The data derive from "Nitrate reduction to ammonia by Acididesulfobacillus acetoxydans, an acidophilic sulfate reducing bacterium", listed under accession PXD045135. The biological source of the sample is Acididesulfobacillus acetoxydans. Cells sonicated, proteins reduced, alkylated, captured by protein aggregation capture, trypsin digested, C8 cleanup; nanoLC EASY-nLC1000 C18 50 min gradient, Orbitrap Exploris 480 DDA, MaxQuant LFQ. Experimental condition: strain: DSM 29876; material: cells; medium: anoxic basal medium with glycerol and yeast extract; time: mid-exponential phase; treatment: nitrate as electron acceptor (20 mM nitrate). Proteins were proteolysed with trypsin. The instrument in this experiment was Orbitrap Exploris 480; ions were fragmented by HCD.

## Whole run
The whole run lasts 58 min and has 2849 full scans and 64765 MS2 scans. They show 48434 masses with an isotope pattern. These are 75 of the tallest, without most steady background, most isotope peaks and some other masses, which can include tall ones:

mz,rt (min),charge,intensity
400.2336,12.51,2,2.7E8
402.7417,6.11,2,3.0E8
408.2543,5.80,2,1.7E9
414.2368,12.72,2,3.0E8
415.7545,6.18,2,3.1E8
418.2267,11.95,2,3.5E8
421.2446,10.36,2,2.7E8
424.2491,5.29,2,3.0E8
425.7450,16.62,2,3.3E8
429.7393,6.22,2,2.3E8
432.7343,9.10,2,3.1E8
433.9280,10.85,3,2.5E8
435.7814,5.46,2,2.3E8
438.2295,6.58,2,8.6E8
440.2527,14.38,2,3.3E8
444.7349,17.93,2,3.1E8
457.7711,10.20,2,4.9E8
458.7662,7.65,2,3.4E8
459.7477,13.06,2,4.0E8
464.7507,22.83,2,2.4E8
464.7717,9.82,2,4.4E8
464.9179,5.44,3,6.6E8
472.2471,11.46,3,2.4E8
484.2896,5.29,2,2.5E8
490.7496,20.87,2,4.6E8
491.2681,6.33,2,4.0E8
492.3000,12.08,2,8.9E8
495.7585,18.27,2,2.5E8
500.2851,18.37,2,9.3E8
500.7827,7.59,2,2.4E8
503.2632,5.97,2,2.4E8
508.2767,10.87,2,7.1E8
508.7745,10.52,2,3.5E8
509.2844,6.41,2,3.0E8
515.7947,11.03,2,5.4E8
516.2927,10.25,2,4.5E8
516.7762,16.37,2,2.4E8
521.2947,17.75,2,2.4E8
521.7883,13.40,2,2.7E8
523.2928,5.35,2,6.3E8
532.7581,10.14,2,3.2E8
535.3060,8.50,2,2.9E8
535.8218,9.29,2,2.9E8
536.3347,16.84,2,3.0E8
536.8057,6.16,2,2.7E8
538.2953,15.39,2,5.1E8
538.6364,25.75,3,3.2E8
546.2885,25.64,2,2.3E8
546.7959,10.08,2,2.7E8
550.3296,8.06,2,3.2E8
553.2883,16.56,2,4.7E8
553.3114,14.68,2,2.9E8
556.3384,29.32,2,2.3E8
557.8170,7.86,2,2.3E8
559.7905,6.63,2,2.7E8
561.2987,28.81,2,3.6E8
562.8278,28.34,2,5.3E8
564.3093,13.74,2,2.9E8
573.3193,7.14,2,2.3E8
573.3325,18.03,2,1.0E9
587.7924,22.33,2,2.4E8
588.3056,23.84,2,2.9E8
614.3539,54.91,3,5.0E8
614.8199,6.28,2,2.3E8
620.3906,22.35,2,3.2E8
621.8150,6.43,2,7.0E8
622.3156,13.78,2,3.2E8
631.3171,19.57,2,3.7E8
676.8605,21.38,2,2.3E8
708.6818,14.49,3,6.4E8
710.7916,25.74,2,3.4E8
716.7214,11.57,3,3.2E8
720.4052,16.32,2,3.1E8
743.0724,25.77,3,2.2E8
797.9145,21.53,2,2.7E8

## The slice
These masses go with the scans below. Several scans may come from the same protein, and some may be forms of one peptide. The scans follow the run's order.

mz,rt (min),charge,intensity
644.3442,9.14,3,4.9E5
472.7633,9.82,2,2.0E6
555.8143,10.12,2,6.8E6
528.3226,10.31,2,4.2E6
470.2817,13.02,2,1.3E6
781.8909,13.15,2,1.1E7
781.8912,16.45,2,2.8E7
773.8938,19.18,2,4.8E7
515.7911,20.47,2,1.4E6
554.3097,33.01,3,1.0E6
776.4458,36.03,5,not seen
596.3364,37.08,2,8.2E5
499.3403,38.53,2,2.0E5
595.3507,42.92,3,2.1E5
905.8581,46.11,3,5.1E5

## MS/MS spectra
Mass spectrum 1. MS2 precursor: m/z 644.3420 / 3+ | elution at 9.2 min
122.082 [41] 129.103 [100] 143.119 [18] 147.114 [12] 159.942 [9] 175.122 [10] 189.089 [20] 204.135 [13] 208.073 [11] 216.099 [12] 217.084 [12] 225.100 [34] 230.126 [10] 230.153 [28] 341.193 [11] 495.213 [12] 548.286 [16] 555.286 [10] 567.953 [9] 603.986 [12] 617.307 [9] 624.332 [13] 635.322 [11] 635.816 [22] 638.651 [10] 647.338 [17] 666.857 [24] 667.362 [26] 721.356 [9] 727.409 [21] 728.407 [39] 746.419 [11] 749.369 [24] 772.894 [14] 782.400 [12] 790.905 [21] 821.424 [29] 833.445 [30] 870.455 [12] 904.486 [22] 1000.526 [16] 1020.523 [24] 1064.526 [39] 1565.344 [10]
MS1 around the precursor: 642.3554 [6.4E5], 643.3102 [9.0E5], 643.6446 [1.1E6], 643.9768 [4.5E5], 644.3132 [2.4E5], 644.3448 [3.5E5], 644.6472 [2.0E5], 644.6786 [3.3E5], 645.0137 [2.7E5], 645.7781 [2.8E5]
Peak assignments: none
Likeliest peptide: unassigned

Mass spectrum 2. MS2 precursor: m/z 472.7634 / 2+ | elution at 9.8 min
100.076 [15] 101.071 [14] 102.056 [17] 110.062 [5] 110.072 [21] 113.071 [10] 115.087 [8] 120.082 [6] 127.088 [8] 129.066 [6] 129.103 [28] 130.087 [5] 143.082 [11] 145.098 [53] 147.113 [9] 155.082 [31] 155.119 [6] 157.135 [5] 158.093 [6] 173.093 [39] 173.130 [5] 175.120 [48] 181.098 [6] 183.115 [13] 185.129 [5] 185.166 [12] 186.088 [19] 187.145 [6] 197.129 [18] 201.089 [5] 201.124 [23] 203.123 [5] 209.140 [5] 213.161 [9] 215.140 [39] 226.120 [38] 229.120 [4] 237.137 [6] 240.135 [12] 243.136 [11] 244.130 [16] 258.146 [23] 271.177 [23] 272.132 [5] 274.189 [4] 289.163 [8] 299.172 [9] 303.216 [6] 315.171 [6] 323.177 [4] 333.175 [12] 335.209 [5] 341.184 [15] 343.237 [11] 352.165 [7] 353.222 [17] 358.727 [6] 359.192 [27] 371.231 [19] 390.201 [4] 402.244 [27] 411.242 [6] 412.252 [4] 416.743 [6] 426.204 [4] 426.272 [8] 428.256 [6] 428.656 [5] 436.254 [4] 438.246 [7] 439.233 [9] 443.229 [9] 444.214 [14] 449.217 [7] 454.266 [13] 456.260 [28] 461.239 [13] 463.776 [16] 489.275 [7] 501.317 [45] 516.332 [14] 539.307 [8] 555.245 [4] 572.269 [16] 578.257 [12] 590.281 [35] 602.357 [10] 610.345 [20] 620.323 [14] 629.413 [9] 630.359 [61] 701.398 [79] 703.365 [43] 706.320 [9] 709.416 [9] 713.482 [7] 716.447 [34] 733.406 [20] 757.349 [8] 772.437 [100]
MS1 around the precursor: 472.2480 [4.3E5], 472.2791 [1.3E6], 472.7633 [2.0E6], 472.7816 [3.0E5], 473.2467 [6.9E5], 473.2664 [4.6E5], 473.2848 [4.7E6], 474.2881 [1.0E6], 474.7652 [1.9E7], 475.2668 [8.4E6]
Peak assignments: 102.06 (immonium E), 145.10 (a2), 155.08 (b2-H2O), 158.09 (y1-NH3), 173.09 (b2), 175.12 (y1), 226.12 (b3-H2O), 244.13 (b3), 289.16 (y2), 315.17 (b4), 402.24 (y3), 426.20 (b5-H2O), 444.21 (b5), 501.32 (y4), 630.36 (y5), 701.40 (y6), 772.44 (y7)
Likeliest peptide: ATAAEVINR
ID confidence: near certain
Source protein: Stage 0 sporulation protein A homolog (DEACI_2920, A0A8S0X026)

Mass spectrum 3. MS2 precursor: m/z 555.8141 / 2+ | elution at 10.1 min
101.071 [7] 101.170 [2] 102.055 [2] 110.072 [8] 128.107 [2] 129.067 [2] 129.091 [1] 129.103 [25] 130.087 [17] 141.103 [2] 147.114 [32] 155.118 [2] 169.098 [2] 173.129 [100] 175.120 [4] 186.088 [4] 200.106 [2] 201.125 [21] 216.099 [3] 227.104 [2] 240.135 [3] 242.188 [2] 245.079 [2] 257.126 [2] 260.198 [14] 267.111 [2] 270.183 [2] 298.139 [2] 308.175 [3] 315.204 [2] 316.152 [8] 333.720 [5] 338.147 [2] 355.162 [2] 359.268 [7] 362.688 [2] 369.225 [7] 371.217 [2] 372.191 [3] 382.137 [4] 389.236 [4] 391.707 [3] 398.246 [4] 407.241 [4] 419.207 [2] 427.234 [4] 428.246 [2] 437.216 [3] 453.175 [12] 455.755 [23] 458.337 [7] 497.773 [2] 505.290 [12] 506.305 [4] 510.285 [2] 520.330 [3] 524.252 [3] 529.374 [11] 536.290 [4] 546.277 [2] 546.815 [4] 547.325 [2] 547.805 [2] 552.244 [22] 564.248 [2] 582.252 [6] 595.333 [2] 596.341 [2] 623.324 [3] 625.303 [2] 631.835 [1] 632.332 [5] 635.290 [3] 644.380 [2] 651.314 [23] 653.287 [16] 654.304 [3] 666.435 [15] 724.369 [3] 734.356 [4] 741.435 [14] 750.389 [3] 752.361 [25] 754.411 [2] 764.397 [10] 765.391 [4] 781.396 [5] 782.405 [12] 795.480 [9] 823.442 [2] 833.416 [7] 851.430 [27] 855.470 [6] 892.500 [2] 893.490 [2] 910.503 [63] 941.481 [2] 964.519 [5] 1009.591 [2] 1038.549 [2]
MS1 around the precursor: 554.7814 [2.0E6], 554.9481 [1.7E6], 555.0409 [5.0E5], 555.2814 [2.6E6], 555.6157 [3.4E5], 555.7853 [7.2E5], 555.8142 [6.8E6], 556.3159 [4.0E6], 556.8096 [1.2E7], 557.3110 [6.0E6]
Peak assignments: 102.06 (immonium E), 110.07 (immonium H), 129.10 (y1-H2O), 130.09 (y1-NH3), 147.11 (y1), 173.13 (a2), 201.13 (b2), 242.19 (y2-H2O), 245.08 (int. DE), 260.20 (y2), 267.11 (int. EH), 270.18 (int. AVV), 298.14 (b3-H2O), 308.18 (int. HAV), 316.15 (b3), 333.72 (y6++), 338.15 (int. EHA), 359.27 (y3), 382.14 (int. DEH), 389.24 (y7-H2O++), 398.25 (y7++), 407.24 (int. HAVV), 437.22 (int. EHAV), 453.18 (int. DEHA), 455.76 (y8++), 458.34 (y4), 505.29 (y9++), 529.37 (y5), 546.82 (prec-H2O++), 564.25 (b5-H2O), 582.25 (b5), 653.29 (b6), 666.44 (y6), 724.37 (a7), 734.36 (b7-H2O), 752.36 (b7), 795.48 (y7), 833.42 (b8-H2O), 851.43 (b8), 892.50 (y8-H2O), 910.50 (y8), 964.52 (b9)
Likeliest peptide: TVDEHAVVIK
ID confidence: near certain
Source protein: Type III pantothenate kinase (coaX, A0A8S0WLA8)

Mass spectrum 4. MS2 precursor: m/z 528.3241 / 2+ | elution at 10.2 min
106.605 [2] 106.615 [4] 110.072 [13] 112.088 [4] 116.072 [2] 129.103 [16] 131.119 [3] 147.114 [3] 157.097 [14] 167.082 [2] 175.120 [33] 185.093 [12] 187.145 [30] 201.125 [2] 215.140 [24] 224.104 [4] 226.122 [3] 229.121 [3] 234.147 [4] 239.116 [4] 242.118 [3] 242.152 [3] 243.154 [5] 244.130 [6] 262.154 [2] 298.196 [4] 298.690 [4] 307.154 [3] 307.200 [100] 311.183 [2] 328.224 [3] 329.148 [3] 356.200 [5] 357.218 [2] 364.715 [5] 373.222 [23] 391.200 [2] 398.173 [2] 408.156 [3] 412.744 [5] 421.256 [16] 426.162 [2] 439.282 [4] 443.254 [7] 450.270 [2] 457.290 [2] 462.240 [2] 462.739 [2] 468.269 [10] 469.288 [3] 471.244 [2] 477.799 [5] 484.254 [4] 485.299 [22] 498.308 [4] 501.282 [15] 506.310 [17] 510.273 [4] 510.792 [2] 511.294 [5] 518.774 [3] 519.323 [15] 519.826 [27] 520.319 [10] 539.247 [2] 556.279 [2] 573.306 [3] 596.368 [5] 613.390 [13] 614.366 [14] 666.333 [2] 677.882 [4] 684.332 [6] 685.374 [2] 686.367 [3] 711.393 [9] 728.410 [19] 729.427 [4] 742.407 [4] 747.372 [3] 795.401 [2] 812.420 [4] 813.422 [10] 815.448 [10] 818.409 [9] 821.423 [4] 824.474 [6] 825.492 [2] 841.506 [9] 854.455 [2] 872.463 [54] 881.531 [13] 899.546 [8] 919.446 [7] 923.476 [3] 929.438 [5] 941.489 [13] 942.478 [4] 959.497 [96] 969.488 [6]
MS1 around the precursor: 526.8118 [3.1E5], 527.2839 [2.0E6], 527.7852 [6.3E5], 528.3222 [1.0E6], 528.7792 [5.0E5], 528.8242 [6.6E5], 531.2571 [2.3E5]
Peak assignments: 112.09 (immonium R-NH3), 175.12 (y1), 187.15 (a2), 215.14 (b2), 243.15 (y4++), 298.69 (y5-NH3++), 307.20 (y5++), 311.18 (int. PGR), 328.22 (b3), 356.20 (y6-NH3++), 357.22 (int. LDK), 364.72 (y6++), 412.74 (y7-NH3++), 421.26 (y7++), 439.28 (int. KPGR), 443.25 (b4), 468.27 (y4-NH3), 469.29 (y8-NH3++), 477.80 (y8++), 485.30 (y4), 519.32 (prec-H2O++), 596.37 (y5-NH3), 613.39 (y5), 711.39 (y6-NH3), 728.41 (y6), 824.47 (y7-NH3), 841.51 (y7), 881.53 (b8)
Likeliest peptide: TLLDKPGRR
ID confidence: near certain
Source protein: Hypoxanthine phosphoribosyltransferase (DEACI_1625, A0A8S0WFE5)

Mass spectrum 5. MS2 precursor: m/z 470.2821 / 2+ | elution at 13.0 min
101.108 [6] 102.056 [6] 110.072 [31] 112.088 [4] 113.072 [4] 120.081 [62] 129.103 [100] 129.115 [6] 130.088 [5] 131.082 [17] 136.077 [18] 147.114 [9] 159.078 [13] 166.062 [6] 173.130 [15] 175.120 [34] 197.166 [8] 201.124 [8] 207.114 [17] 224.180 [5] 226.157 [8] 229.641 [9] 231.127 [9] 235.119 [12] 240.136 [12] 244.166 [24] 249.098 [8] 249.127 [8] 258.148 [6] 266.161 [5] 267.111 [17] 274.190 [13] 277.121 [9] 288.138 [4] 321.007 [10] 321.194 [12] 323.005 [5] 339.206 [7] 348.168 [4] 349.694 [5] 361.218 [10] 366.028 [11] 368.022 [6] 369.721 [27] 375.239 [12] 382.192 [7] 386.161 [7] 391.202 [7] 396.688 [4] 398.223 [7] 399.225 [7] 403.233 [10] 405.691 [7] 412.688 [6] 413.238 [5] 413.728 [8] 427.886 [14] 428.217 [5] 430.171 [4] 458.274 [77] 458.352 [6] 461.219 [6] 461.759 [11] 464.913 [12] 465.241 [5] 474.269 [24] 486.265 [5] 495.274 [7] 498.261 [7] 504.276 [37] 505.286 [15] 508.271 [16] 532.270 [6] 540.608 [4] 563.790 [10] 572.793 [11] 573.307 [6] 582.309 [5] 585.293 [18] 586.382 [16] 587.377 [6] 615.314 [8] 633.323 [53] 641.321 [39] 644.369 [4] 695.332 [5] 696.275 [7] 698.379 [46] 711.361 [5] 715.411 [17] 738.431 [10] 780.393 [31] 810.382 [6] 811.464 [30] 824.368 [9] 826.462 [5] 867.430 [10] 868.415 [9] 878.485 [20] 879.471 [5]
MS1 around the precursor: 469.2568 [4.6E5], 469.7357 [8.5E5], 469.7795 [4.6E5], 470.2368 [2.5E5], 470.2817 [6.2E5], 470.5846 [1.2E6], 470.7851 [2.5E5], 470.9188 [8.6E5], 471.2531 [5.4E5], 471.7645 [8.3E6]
Peak assignments: 101.11 (a1), 110.07 (immonium H), 112.09 (immonium R-NH3), 129.12 (immonium R), 175.12 (y1), 224.18 (b2-H2O), 349.69 (y5++), 498.26 (y3), 585.29 (y4), 698.38 (y5), 811.46 (y6)
Likeliest peptide: KLLSHWR
ID confidence: very likely
Source protein: Type III pantothenate kinase (coaX, A0A8S0WLA8)
Probably mixed in: KHEHYEKPSVR, 3+, precursor 470.58. Ions: 266.16 (b2), 274.19 (y2), 458.27 (y4), 532.27 (b4), 695.33 (b5), 715.41 (y6), 878.49 (y7)

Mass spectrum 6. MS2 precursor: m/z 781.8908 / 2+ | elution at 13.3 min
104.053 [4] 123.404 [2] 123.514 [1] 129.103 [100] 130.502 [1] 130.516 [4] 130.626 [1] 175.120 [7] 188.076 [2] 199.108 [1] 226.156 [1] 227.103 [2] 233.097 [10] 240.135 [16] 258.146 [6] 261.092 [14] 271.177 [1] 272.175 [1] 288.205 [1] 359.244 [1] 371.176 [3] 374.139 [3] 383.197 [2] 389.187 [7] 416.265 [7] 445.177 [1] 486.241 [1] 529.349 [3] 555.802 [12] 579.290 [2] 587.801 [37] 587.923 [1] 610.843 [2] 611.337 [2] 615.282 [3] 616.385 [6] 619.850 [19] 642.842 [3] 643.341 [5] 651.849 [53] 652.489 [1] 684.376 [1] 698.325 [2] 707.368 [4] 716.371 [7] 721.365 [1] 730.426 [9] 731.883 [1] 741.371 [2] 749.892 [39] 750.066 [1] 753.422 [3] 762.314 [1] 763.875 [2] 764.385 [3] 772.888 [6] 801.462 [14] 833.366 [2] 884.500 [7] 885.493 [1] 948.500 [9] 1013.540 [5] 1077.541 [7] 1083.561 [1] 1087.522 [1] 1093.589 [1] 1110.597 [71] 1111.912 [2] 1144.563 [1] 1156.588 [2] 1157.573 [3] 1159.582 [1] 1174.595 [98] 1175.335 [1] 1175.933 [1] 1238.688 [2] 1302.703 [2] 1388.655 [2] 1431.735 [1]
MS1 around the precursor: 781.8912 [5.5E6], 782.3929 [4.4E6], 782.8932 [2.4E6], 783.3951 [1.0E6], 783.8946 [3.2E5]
Peak assignments: 104.05 (immonium M), 175.12 (y1), 199.11 (int. PE-CO), 226.16 (int. KP), 227.10 (int. PE), 233.10 (a2), 240.14 (int. EK-H2O), 258.15 (int. EK), 261.09 (b2), 271.18 (y2-NH3), 288.21 (y2), 359.24 (y3), 371.18 (b3-H2O), 374.14 (int. PEM[+15.9949]), 389.19 (b3), 416.27 (y4), 445.18 (int. PEM[+15.9949]A), 486.24 (b4), 529.35 (y5), 555.80 (y11-CH4SO++), 579.29 (y11-NH3++), 587.80 (y11++), 615.28 (b5), 616.39 (y6), 619.85 (y12-CH4SO++), 642.84 (y12-H2O++), 643.34 (y12-NH3++), 651.85 (y12++), 684.38 (y13-CH4SO++), 698.33 (b6-CH4SO), 707.37 (y13-H2O++), 716.37 (y13++), 730.43 (y7), 749.89 (prec-CH4SO++), 762.31 (b6), 772.89 (prec-H2O++), 801.46 (y8), 833.37 (b7), 884.50 (y9-CH4SO), 948.50 (y9), 1013.54 (y10-CH4SO), 1077.54 (y10), 1110.60 (y11-CH4SO), 1156.59 (y11-H2O), 1157.57 (y11-NH3), 1174.60 (y11), 1238.69 (y12-CH4SO), 1388.66 (b13), 1431.74 (y13)
Likeliest peptide: MEKPEM[+15.9949]ANSLGAIR
ID confidence: near certain
Source protein: Asp23 family, cell envelope-related function (DEACI_2502, A0A8S0X617)

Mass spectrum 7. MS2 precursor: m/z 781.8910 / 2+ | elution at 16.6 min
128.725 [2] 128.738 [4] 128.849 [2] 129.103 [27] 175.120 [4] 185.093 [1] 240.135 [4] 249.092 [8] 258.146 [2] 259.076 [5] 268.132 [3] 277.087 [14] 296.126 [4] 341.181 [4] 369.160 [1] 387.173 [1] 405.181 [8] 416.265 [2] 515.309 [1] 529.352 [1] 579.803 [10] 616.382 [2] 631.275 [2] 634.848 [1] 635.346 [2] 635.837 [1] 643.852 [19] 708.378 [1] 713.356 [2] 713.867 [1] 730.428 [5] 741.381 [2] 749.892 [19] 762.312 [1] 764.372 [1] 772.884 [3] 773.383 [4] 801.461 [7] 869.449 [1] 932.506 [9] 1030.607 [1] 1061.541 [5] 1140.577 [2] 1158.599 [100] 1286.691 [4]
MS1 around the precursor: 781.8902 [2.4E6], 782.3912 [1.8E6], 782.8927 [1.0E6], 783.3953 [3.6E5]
Same precursor as scan 6, but 3 min later. A modification may sit on another residue here, which would move the fragments between the two sites. Shared peaks include that scan's b6, y1, y4, y5, y6, y7 and y8.
Peak assignments: 175.12 (y1), 240.14 (int. EK-H2O), 249.09 (a2), 258.15 (int. EK), 259.08 (b2-H2O), 277.09 (b2), 341.18 (b3-CH4SO), 387.17 (b3-H2O), 405.18 (b3), 416.27 (y4), 529.35 (y5), 579.80 (y11++), 616.38 (y6), 631.28 (b5), 634.85 (y12-H2O++), 635.35 (y12-NH3++), 643.85 (y12++), 708.38 (y13++), 730.43 (y7), 749.89 (prec-CH4SO++), 762.31 (b6), 772.88 (prec-H2O++), 773.38 (prec-NH3++), 801.46 (y8), 932.51 (y9), 1061.54 (y10), 1140.58 (y11-H2O), 1158.60 (y11), 1286.69 (y12)
Likeliest peptide: M[+15.9949]EKPEMANSLGAIR
ID confidence: near certain
Source protein: Asp23 family, cell envelope-related function (DEACI_2502, A0A8S0X617)

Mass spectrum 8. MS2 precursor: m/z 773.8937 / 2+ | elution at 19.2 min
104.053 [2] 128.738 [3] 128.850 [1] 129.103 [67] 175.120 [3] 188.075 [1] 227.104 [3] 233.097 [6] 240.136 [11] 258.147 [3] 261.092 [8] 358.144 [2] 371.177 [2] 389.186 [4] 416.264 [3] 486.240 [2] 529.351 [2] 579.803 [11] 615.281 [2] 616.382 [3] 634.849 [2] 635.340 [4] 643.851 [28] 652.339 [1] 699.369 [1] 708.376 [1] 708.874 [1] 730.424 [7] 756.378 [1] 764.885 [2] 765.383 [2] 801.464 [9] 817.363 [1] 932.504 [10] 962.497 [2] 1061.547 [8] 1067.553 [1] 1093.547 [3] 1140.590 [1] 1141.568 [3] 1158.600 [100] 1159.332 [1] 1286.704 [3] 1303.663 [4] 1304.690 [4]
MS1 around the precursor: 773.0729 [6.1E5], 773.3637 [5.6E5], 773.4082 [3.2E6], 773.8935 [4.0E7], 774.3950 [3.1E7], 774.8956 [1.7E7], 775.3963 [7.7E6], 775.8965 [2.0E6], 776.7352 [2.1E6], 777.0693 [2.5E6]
Relative to scan 6, the neutral mass is about 15.99 Da lighter. The peaks in common include that scan's b4, b5, y1, y4, y5, y6, y7 and y8. Moved by the same mass, divided by the ion's charge: that scan's b7 to 817.36, y9 to 932.50, y10 to 1061.55, y11 to 1158.60, y11++ to 579.80.
Peak assignments: 104.05 (immonium M), 175.12 (y1), 227.10 (int. PE), 233.10 (a2), 240.14 (int. EK-H2O), 258.15 (int. EK), 261.09 (b2), 358.14 (int. PEM), 371.18 (b3-H2O), 389.19 (b3), 416.26 (y4), 486.24 (b4), 529.35 (y5), 579.80 (y11++), 615.28 (b5), 616.38 (y6), 634.85 (y12-H2O++), 635.34 (y12-NH3++), 643.85 (y12++), 699.37 (y13-H2O++), 708.38 (y13++), 708.87 (y13++ isotope), 730.42 (y7), 764.89 (prec-H2O++), 765.38 (prec-NH3++), 801.46 (y8), 817.36 (b7), 932.50 (y9), 1061.55 (y10), 1140.59 (y11-H2O), 1141.57 (y11-NH3), 1158.60 (y11), 1286.70 (y12)
Likeliest peptide: MEKPEMANSLGAIR
ID confidence: near certain
Source protein: Asp23 family, cell envelope-related function (DEACI_2502, A0A8S0X617)

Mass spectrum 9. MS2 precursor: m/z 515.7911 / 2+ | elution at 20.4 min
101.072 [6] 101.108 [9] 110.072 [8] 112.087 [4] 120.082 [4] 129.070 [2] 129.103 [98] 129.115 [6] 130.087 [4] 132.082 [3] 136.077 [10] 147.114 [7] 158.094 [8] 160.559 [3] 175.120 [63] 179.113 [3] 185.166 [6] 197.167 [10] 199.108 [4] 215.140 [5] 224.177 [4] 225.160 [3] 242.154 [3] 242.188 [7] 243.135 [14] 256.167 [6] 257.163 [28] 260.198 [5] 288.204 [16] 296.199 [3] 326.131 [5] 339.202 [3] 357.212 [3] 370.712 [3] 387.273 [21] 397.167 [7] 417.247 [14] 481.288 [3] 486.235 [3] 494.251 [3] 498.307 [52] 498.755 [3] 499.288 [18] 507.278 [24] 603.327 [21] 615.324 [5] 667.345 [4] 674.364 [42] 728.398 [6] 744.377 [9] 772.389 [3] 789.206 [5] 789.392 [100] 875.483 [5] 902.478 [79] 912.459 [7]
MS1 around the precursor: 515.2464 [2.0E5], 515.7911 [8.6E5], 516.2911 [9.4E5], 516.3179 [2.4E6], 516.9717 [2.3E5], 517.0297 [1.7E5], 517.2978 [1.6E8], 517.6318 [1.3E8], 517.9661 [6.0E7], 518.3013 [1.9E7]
Peak assignments: 101.11 (a1), 112.09 (immonium R-NH3), 129.12 (immonium R), 158.09 (y1-NH3), 175.12 (y1), 215.14 (int. LE-CO), 224.18 (b2-H2O), 225.16 (b2-NH3), 242.19 (b2), 243.14 (int. LE), 339.20 (b3-H2O), 357.21 (b3), 417.25 (y3), 486.24 (int. LDAW), 507.28 (prec-NH3++), 603.33 (y4), 674.36 (y5), 789.39 (y6), 902.48 (y7)
Likeliest peptide: KLDAWLER
ID confidence: near certain
Source protein: Glycosyl transferase group 1 (DEACI_0251, A0A8S0Y1L7)

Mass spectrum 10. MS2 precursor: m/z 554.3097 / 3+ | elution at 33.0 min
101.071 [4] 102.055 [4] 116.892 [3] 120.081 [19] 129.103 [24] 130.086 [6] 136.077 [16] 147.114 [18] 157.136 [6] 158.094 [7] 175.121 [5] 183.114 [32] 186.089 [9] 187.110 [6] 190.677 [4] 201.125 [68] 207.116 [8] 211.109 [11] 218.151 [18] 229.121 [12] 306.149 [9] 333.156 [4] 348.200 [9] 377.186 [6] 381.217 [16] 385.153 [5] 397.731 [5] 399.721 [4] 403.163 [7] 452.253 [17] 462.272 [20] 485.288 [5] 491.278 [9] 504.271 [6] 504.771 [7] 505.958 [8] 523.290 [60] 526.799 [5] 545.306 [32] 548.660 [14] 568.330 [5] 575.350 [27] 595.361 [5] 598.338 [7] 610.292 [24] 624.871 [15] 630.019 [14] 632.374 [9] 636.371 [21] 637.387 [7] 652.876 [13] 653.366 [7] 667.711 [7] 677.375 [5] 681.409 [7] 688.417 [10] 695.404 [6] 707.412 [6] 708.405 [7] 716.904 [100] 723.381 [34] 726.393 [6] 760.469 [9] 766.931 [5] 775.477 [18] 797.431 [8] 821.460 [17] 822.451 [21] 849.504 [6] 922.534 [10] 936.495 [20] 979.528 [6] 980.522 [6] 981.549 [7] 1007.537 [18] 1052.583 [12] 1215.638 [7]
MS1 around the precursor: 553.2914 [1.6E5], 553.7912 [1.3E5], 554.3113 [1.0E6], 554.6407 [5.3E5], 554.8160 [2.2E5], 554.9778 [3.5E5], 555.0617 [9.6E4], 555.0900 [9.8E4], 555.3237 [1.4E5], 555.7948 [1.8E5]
Peak assignments: 102.06 (a1), 129.10 (y1-H2O), 130.09 (y1-NH3), 136.08 (immonium Y), 147.11 (y1), 158.09 (int. NA-CO), 186.09 (int. NA), 201.13 (a2), 211.11 (b2-H2O), 218.15 (y2), 229.12 (b2), 306.15 (b6-NH3++), 377.19 (int. AAYA), 381.22 (y3), 452.25 (y4), 504.27 (b10-H2O++), 504.77 (b10-NH3++), 523.29 (y5), 595.36 (y11++), 610.29 (b6-H2O), 636.37 (y6), 652.88 (y12++), 707.41 (y7), 716.90 (y14++), 723.38 (b7-H2O), 821.46 (y8), 822.45 (b8-H2O), 936.50 (b9-H2O), 1007.54 (b10-H2O)
Likeliest peptide: EVGADRIVNAIAAYAK
ID confidence: near certain
Source protein: Type III pantothenate kinase (coaX, A0A8S0WLA8)

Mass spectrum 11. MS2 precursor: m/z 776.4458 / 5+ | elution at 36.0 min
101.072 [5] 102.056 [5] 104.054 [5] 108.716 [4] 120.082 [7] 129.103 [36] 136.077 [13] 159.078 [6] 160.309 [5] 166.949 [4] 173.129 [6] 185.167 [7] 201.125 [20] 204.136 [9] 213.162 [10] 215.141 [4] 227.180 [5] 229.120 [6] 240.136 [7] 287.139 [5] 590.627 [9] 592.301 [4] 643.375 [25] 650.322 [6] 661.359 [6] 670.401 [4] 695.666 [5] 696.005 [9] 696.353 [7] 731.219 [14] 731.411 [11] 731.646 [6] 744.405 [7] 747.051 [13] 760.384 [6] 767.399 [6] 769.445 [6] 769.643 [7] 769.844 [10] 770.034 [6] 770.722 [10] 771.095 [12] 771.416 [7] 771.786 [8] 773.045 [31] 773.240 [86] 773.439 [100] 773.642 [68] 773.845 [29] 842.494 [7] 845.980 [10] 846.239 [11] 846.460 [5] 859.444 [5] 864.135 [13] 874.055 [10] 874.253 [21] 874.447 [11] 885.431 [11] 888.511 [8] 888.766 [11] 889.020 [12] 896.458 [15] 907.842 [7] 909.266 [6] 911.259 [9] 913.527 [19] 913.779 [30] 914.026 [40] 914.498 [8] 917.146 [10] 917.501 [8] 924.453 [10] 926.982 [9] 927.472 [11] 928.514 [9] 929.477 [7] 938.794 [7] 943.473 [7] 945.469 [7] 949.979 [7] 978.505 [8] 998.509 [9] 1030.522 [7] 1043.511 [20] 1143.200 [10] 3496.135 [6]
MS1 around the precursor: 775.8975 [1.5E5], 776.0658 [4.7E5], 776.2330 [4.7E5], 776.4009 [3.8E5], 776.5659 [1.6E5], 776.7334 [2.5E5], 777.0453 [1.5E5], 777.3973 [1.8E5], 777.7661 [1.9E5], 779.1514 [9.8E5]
Peak assignments: none
Likeliest peptide: unassigned

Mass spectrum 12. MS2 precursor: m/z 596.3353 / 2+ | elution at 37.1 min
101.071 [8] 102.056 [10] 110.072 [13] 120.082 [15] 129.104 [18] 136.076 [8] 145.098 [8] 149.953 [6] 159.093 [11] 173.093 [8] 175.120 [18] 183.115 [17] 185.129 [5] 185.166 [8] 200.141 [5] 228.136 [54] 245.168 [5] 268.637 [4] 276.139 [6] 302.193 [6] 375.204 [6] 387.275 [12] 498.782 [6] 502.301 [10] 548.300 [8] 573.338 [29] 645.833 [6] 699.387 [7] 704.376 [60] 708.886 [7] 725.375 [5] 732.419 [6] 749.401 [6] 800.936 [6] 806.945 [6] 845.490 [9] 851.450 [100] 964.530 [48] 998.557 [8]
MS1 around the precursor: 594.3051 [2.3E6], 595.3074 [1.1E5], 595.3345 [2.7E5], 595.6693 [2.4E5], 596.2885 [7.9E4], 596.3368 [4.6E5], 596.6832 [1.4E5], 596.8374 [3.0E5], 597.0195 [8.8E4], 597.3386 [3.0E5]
Peak assignments: 101.07 (a2), 120.08 (immonium F), 175.12 (y1), 200.14 (a3), 228.14 (b3), 387.28 (y3), 502.30 (y4), 573.34 (y5), 704.38 (y6), 851.45 (y7), 964.53 (y8)
Likeliest peptide: GAVLFMADLVR
ID confidence: near certain
Source protein: Hypoxanthine phosphoribosyltransferase (DEACI_1625, A0A8S0WFE5)

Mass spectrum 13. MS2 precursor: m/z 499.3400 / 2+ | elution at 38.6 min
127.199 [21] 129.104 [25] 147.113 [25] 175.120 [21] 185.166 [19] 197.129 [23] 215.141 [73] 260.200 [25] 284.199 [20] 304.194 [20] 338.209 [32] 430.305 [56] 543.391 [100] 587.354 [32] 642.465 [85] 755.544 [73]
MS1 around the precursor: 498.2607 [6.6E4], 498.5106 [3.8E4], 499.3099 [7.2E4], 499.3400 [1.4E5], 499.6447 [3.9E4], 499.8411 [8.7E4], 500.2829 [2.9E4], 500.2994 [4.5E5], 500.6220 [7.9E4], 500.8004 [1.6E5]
Peak assignments: 129.10 (y1-H2O), 147.11 (y1), 215.14 (a2), 260.20 (y2), 284.20 (int. LGI), 338.21 (b3-H2O), 430.31 (y4), 543.39 (y5), 642.47 (y6), 755.54 (y7)
Likeliest peptide: ELLVLGILK
ID confidence: near certain
Source protein: Hypoxanthine phosphoribosyltransferase (DEACI_1625, A0A8S0WFE5)

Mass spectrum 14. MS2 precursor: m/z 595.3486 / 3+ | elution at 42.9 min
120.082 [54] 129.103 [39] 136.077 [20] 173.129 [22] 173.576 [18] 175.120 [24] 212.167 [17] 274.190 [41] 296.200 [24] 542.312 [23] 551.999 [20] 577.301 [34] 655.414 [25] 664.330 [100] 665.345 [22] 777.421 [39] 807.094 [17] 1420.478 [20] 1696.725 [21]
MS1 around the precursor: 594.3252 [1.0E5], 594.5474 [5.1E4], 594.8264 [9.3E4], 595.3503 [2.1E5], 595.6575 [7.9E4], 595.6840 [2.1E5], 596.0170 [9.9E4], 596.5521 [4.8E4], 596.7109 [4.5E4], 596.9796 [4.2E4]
Peak assignments: 173.13 (a2), 175.12 (y1), 274.19 (y2), 296.20 (b3-H2O), 577.30 (y5), 655.41 (b6), 664.33 (y6), 777.42 (y7)
Likeliest peptide: ISLLEVPALAISSTDVR
ID confidence: very likely
Source protein: Probable nicotinate-nucleotide adenylyltransferase (nadD, A0A8S0XUG5)

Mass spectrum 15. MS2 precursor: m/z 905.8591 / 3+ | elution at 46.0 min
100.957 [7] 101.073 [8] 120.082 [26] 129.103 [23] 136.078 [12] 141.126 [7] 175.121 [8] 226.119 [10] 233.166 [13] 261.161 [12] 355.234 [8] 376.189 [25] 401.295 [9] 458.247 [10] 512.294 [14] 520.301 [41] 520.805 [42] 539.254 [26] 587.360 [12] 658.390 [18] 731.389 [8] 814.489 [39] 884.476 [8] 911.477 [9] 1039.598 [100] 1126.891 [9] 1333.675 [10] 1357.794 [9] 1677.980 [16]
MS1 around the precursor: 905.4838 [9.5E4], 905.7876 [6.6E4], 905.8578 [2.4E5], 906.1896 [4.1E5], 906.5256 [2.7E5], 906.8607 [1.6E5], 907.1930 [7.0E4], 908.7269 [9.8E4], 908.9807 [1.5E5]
Peak assignments: 101.07 (immonium Q), 120.08 (immonium F), 136.08 (immonium Y), 175.12 (y1), 226.12 (int. PQ), 233.17 (a2), 261.16 (b2), 376.19 (b3), 401.30 (y3), 520.30 (y10++), 520.81 (y10++ isotope), 539.25 (b4), 587.36 (y5), 658.39 (y6), 814.49 (y8), 1039.60 (y10)
Likeliest peptide: IFDYIGAQKPILGFLPQGVAADLIR
ID confidence: very likely
Source protein: Glycosyl transferase group 1 (DEACI_0251, A0A8S0Y1L7)

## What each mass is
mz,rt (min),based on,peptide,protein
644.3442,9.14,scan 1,unlabelled,-
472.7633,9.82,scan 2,ATAAEVINR,Stage 0 sporulation protein A homolog (A0A8S0X026)
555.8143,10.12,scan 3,TVDEHAVVIK,coaX
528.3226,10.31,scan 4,TLLDKPGRR,Hypoxanthine phosphoribosyltransferase (A0A8S0WFE5)
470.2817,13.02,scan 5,KLLSHWR,coaX
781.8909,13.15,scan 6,MEKPEM[+15.9949]ANSLGAIR,"Asp23 family, cell envelope-related function (A0A8S0X617)"
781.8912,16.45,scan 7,M[+15.9949]EKPEMANSLGAIR,"Asp23 family, cell envelope-related function (A0A8S0X617)"
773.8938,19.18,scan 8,MEKPEMANSLGAIR,"Asp23 family, cell envelope-related function (A0A8S0X617)"
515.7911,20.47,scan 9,KLDAWLER,Glycosyl transferase group 1 (A0A8S0Y1L7)
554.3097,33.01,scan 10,EVGADRIVNAIAAYAK,coaX
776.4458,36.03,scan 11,unlabelled,-
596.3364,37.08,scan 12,GAVLFMADLVR,Hypoxanthine phosphoribosyltransferase (A0A8S0WFE5)
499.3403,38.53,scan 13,ELLVLGILK,Hypoxanthine phosphoribosyltransferase (A0A8S0WFE5)
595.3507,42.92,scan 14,ISLLEVPALAISSTDVR,nadD
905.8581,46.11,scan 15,IFDYIGAQKPILGFLPQGVAADLIR,Glycosyl transferase group 1 (A0A8S0Y1L7)

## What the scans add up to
- Scans 3, 5 and 10: 3 peptides of Type III pantothenate kinase (coaX, A0A8S0WLA8). These scans cover residues 21-27, 35-44 and 105-120 of its 260 residues.
- Scans 4, 12 and 13: 3 peptides of Hypoxanthine phosphoribosyltransferase (DEACI_1625, A0A8S0WFE5). These scans cover residues 34-53 and 126-134 of its 179 residues.
- Scans 9 and 15: 2 peptides of Glycosyl transferase group 1 (DEACI_0251, A0A8S0Y1L7). These scans cover residues 264-271 and 424-448 of its 521 residues.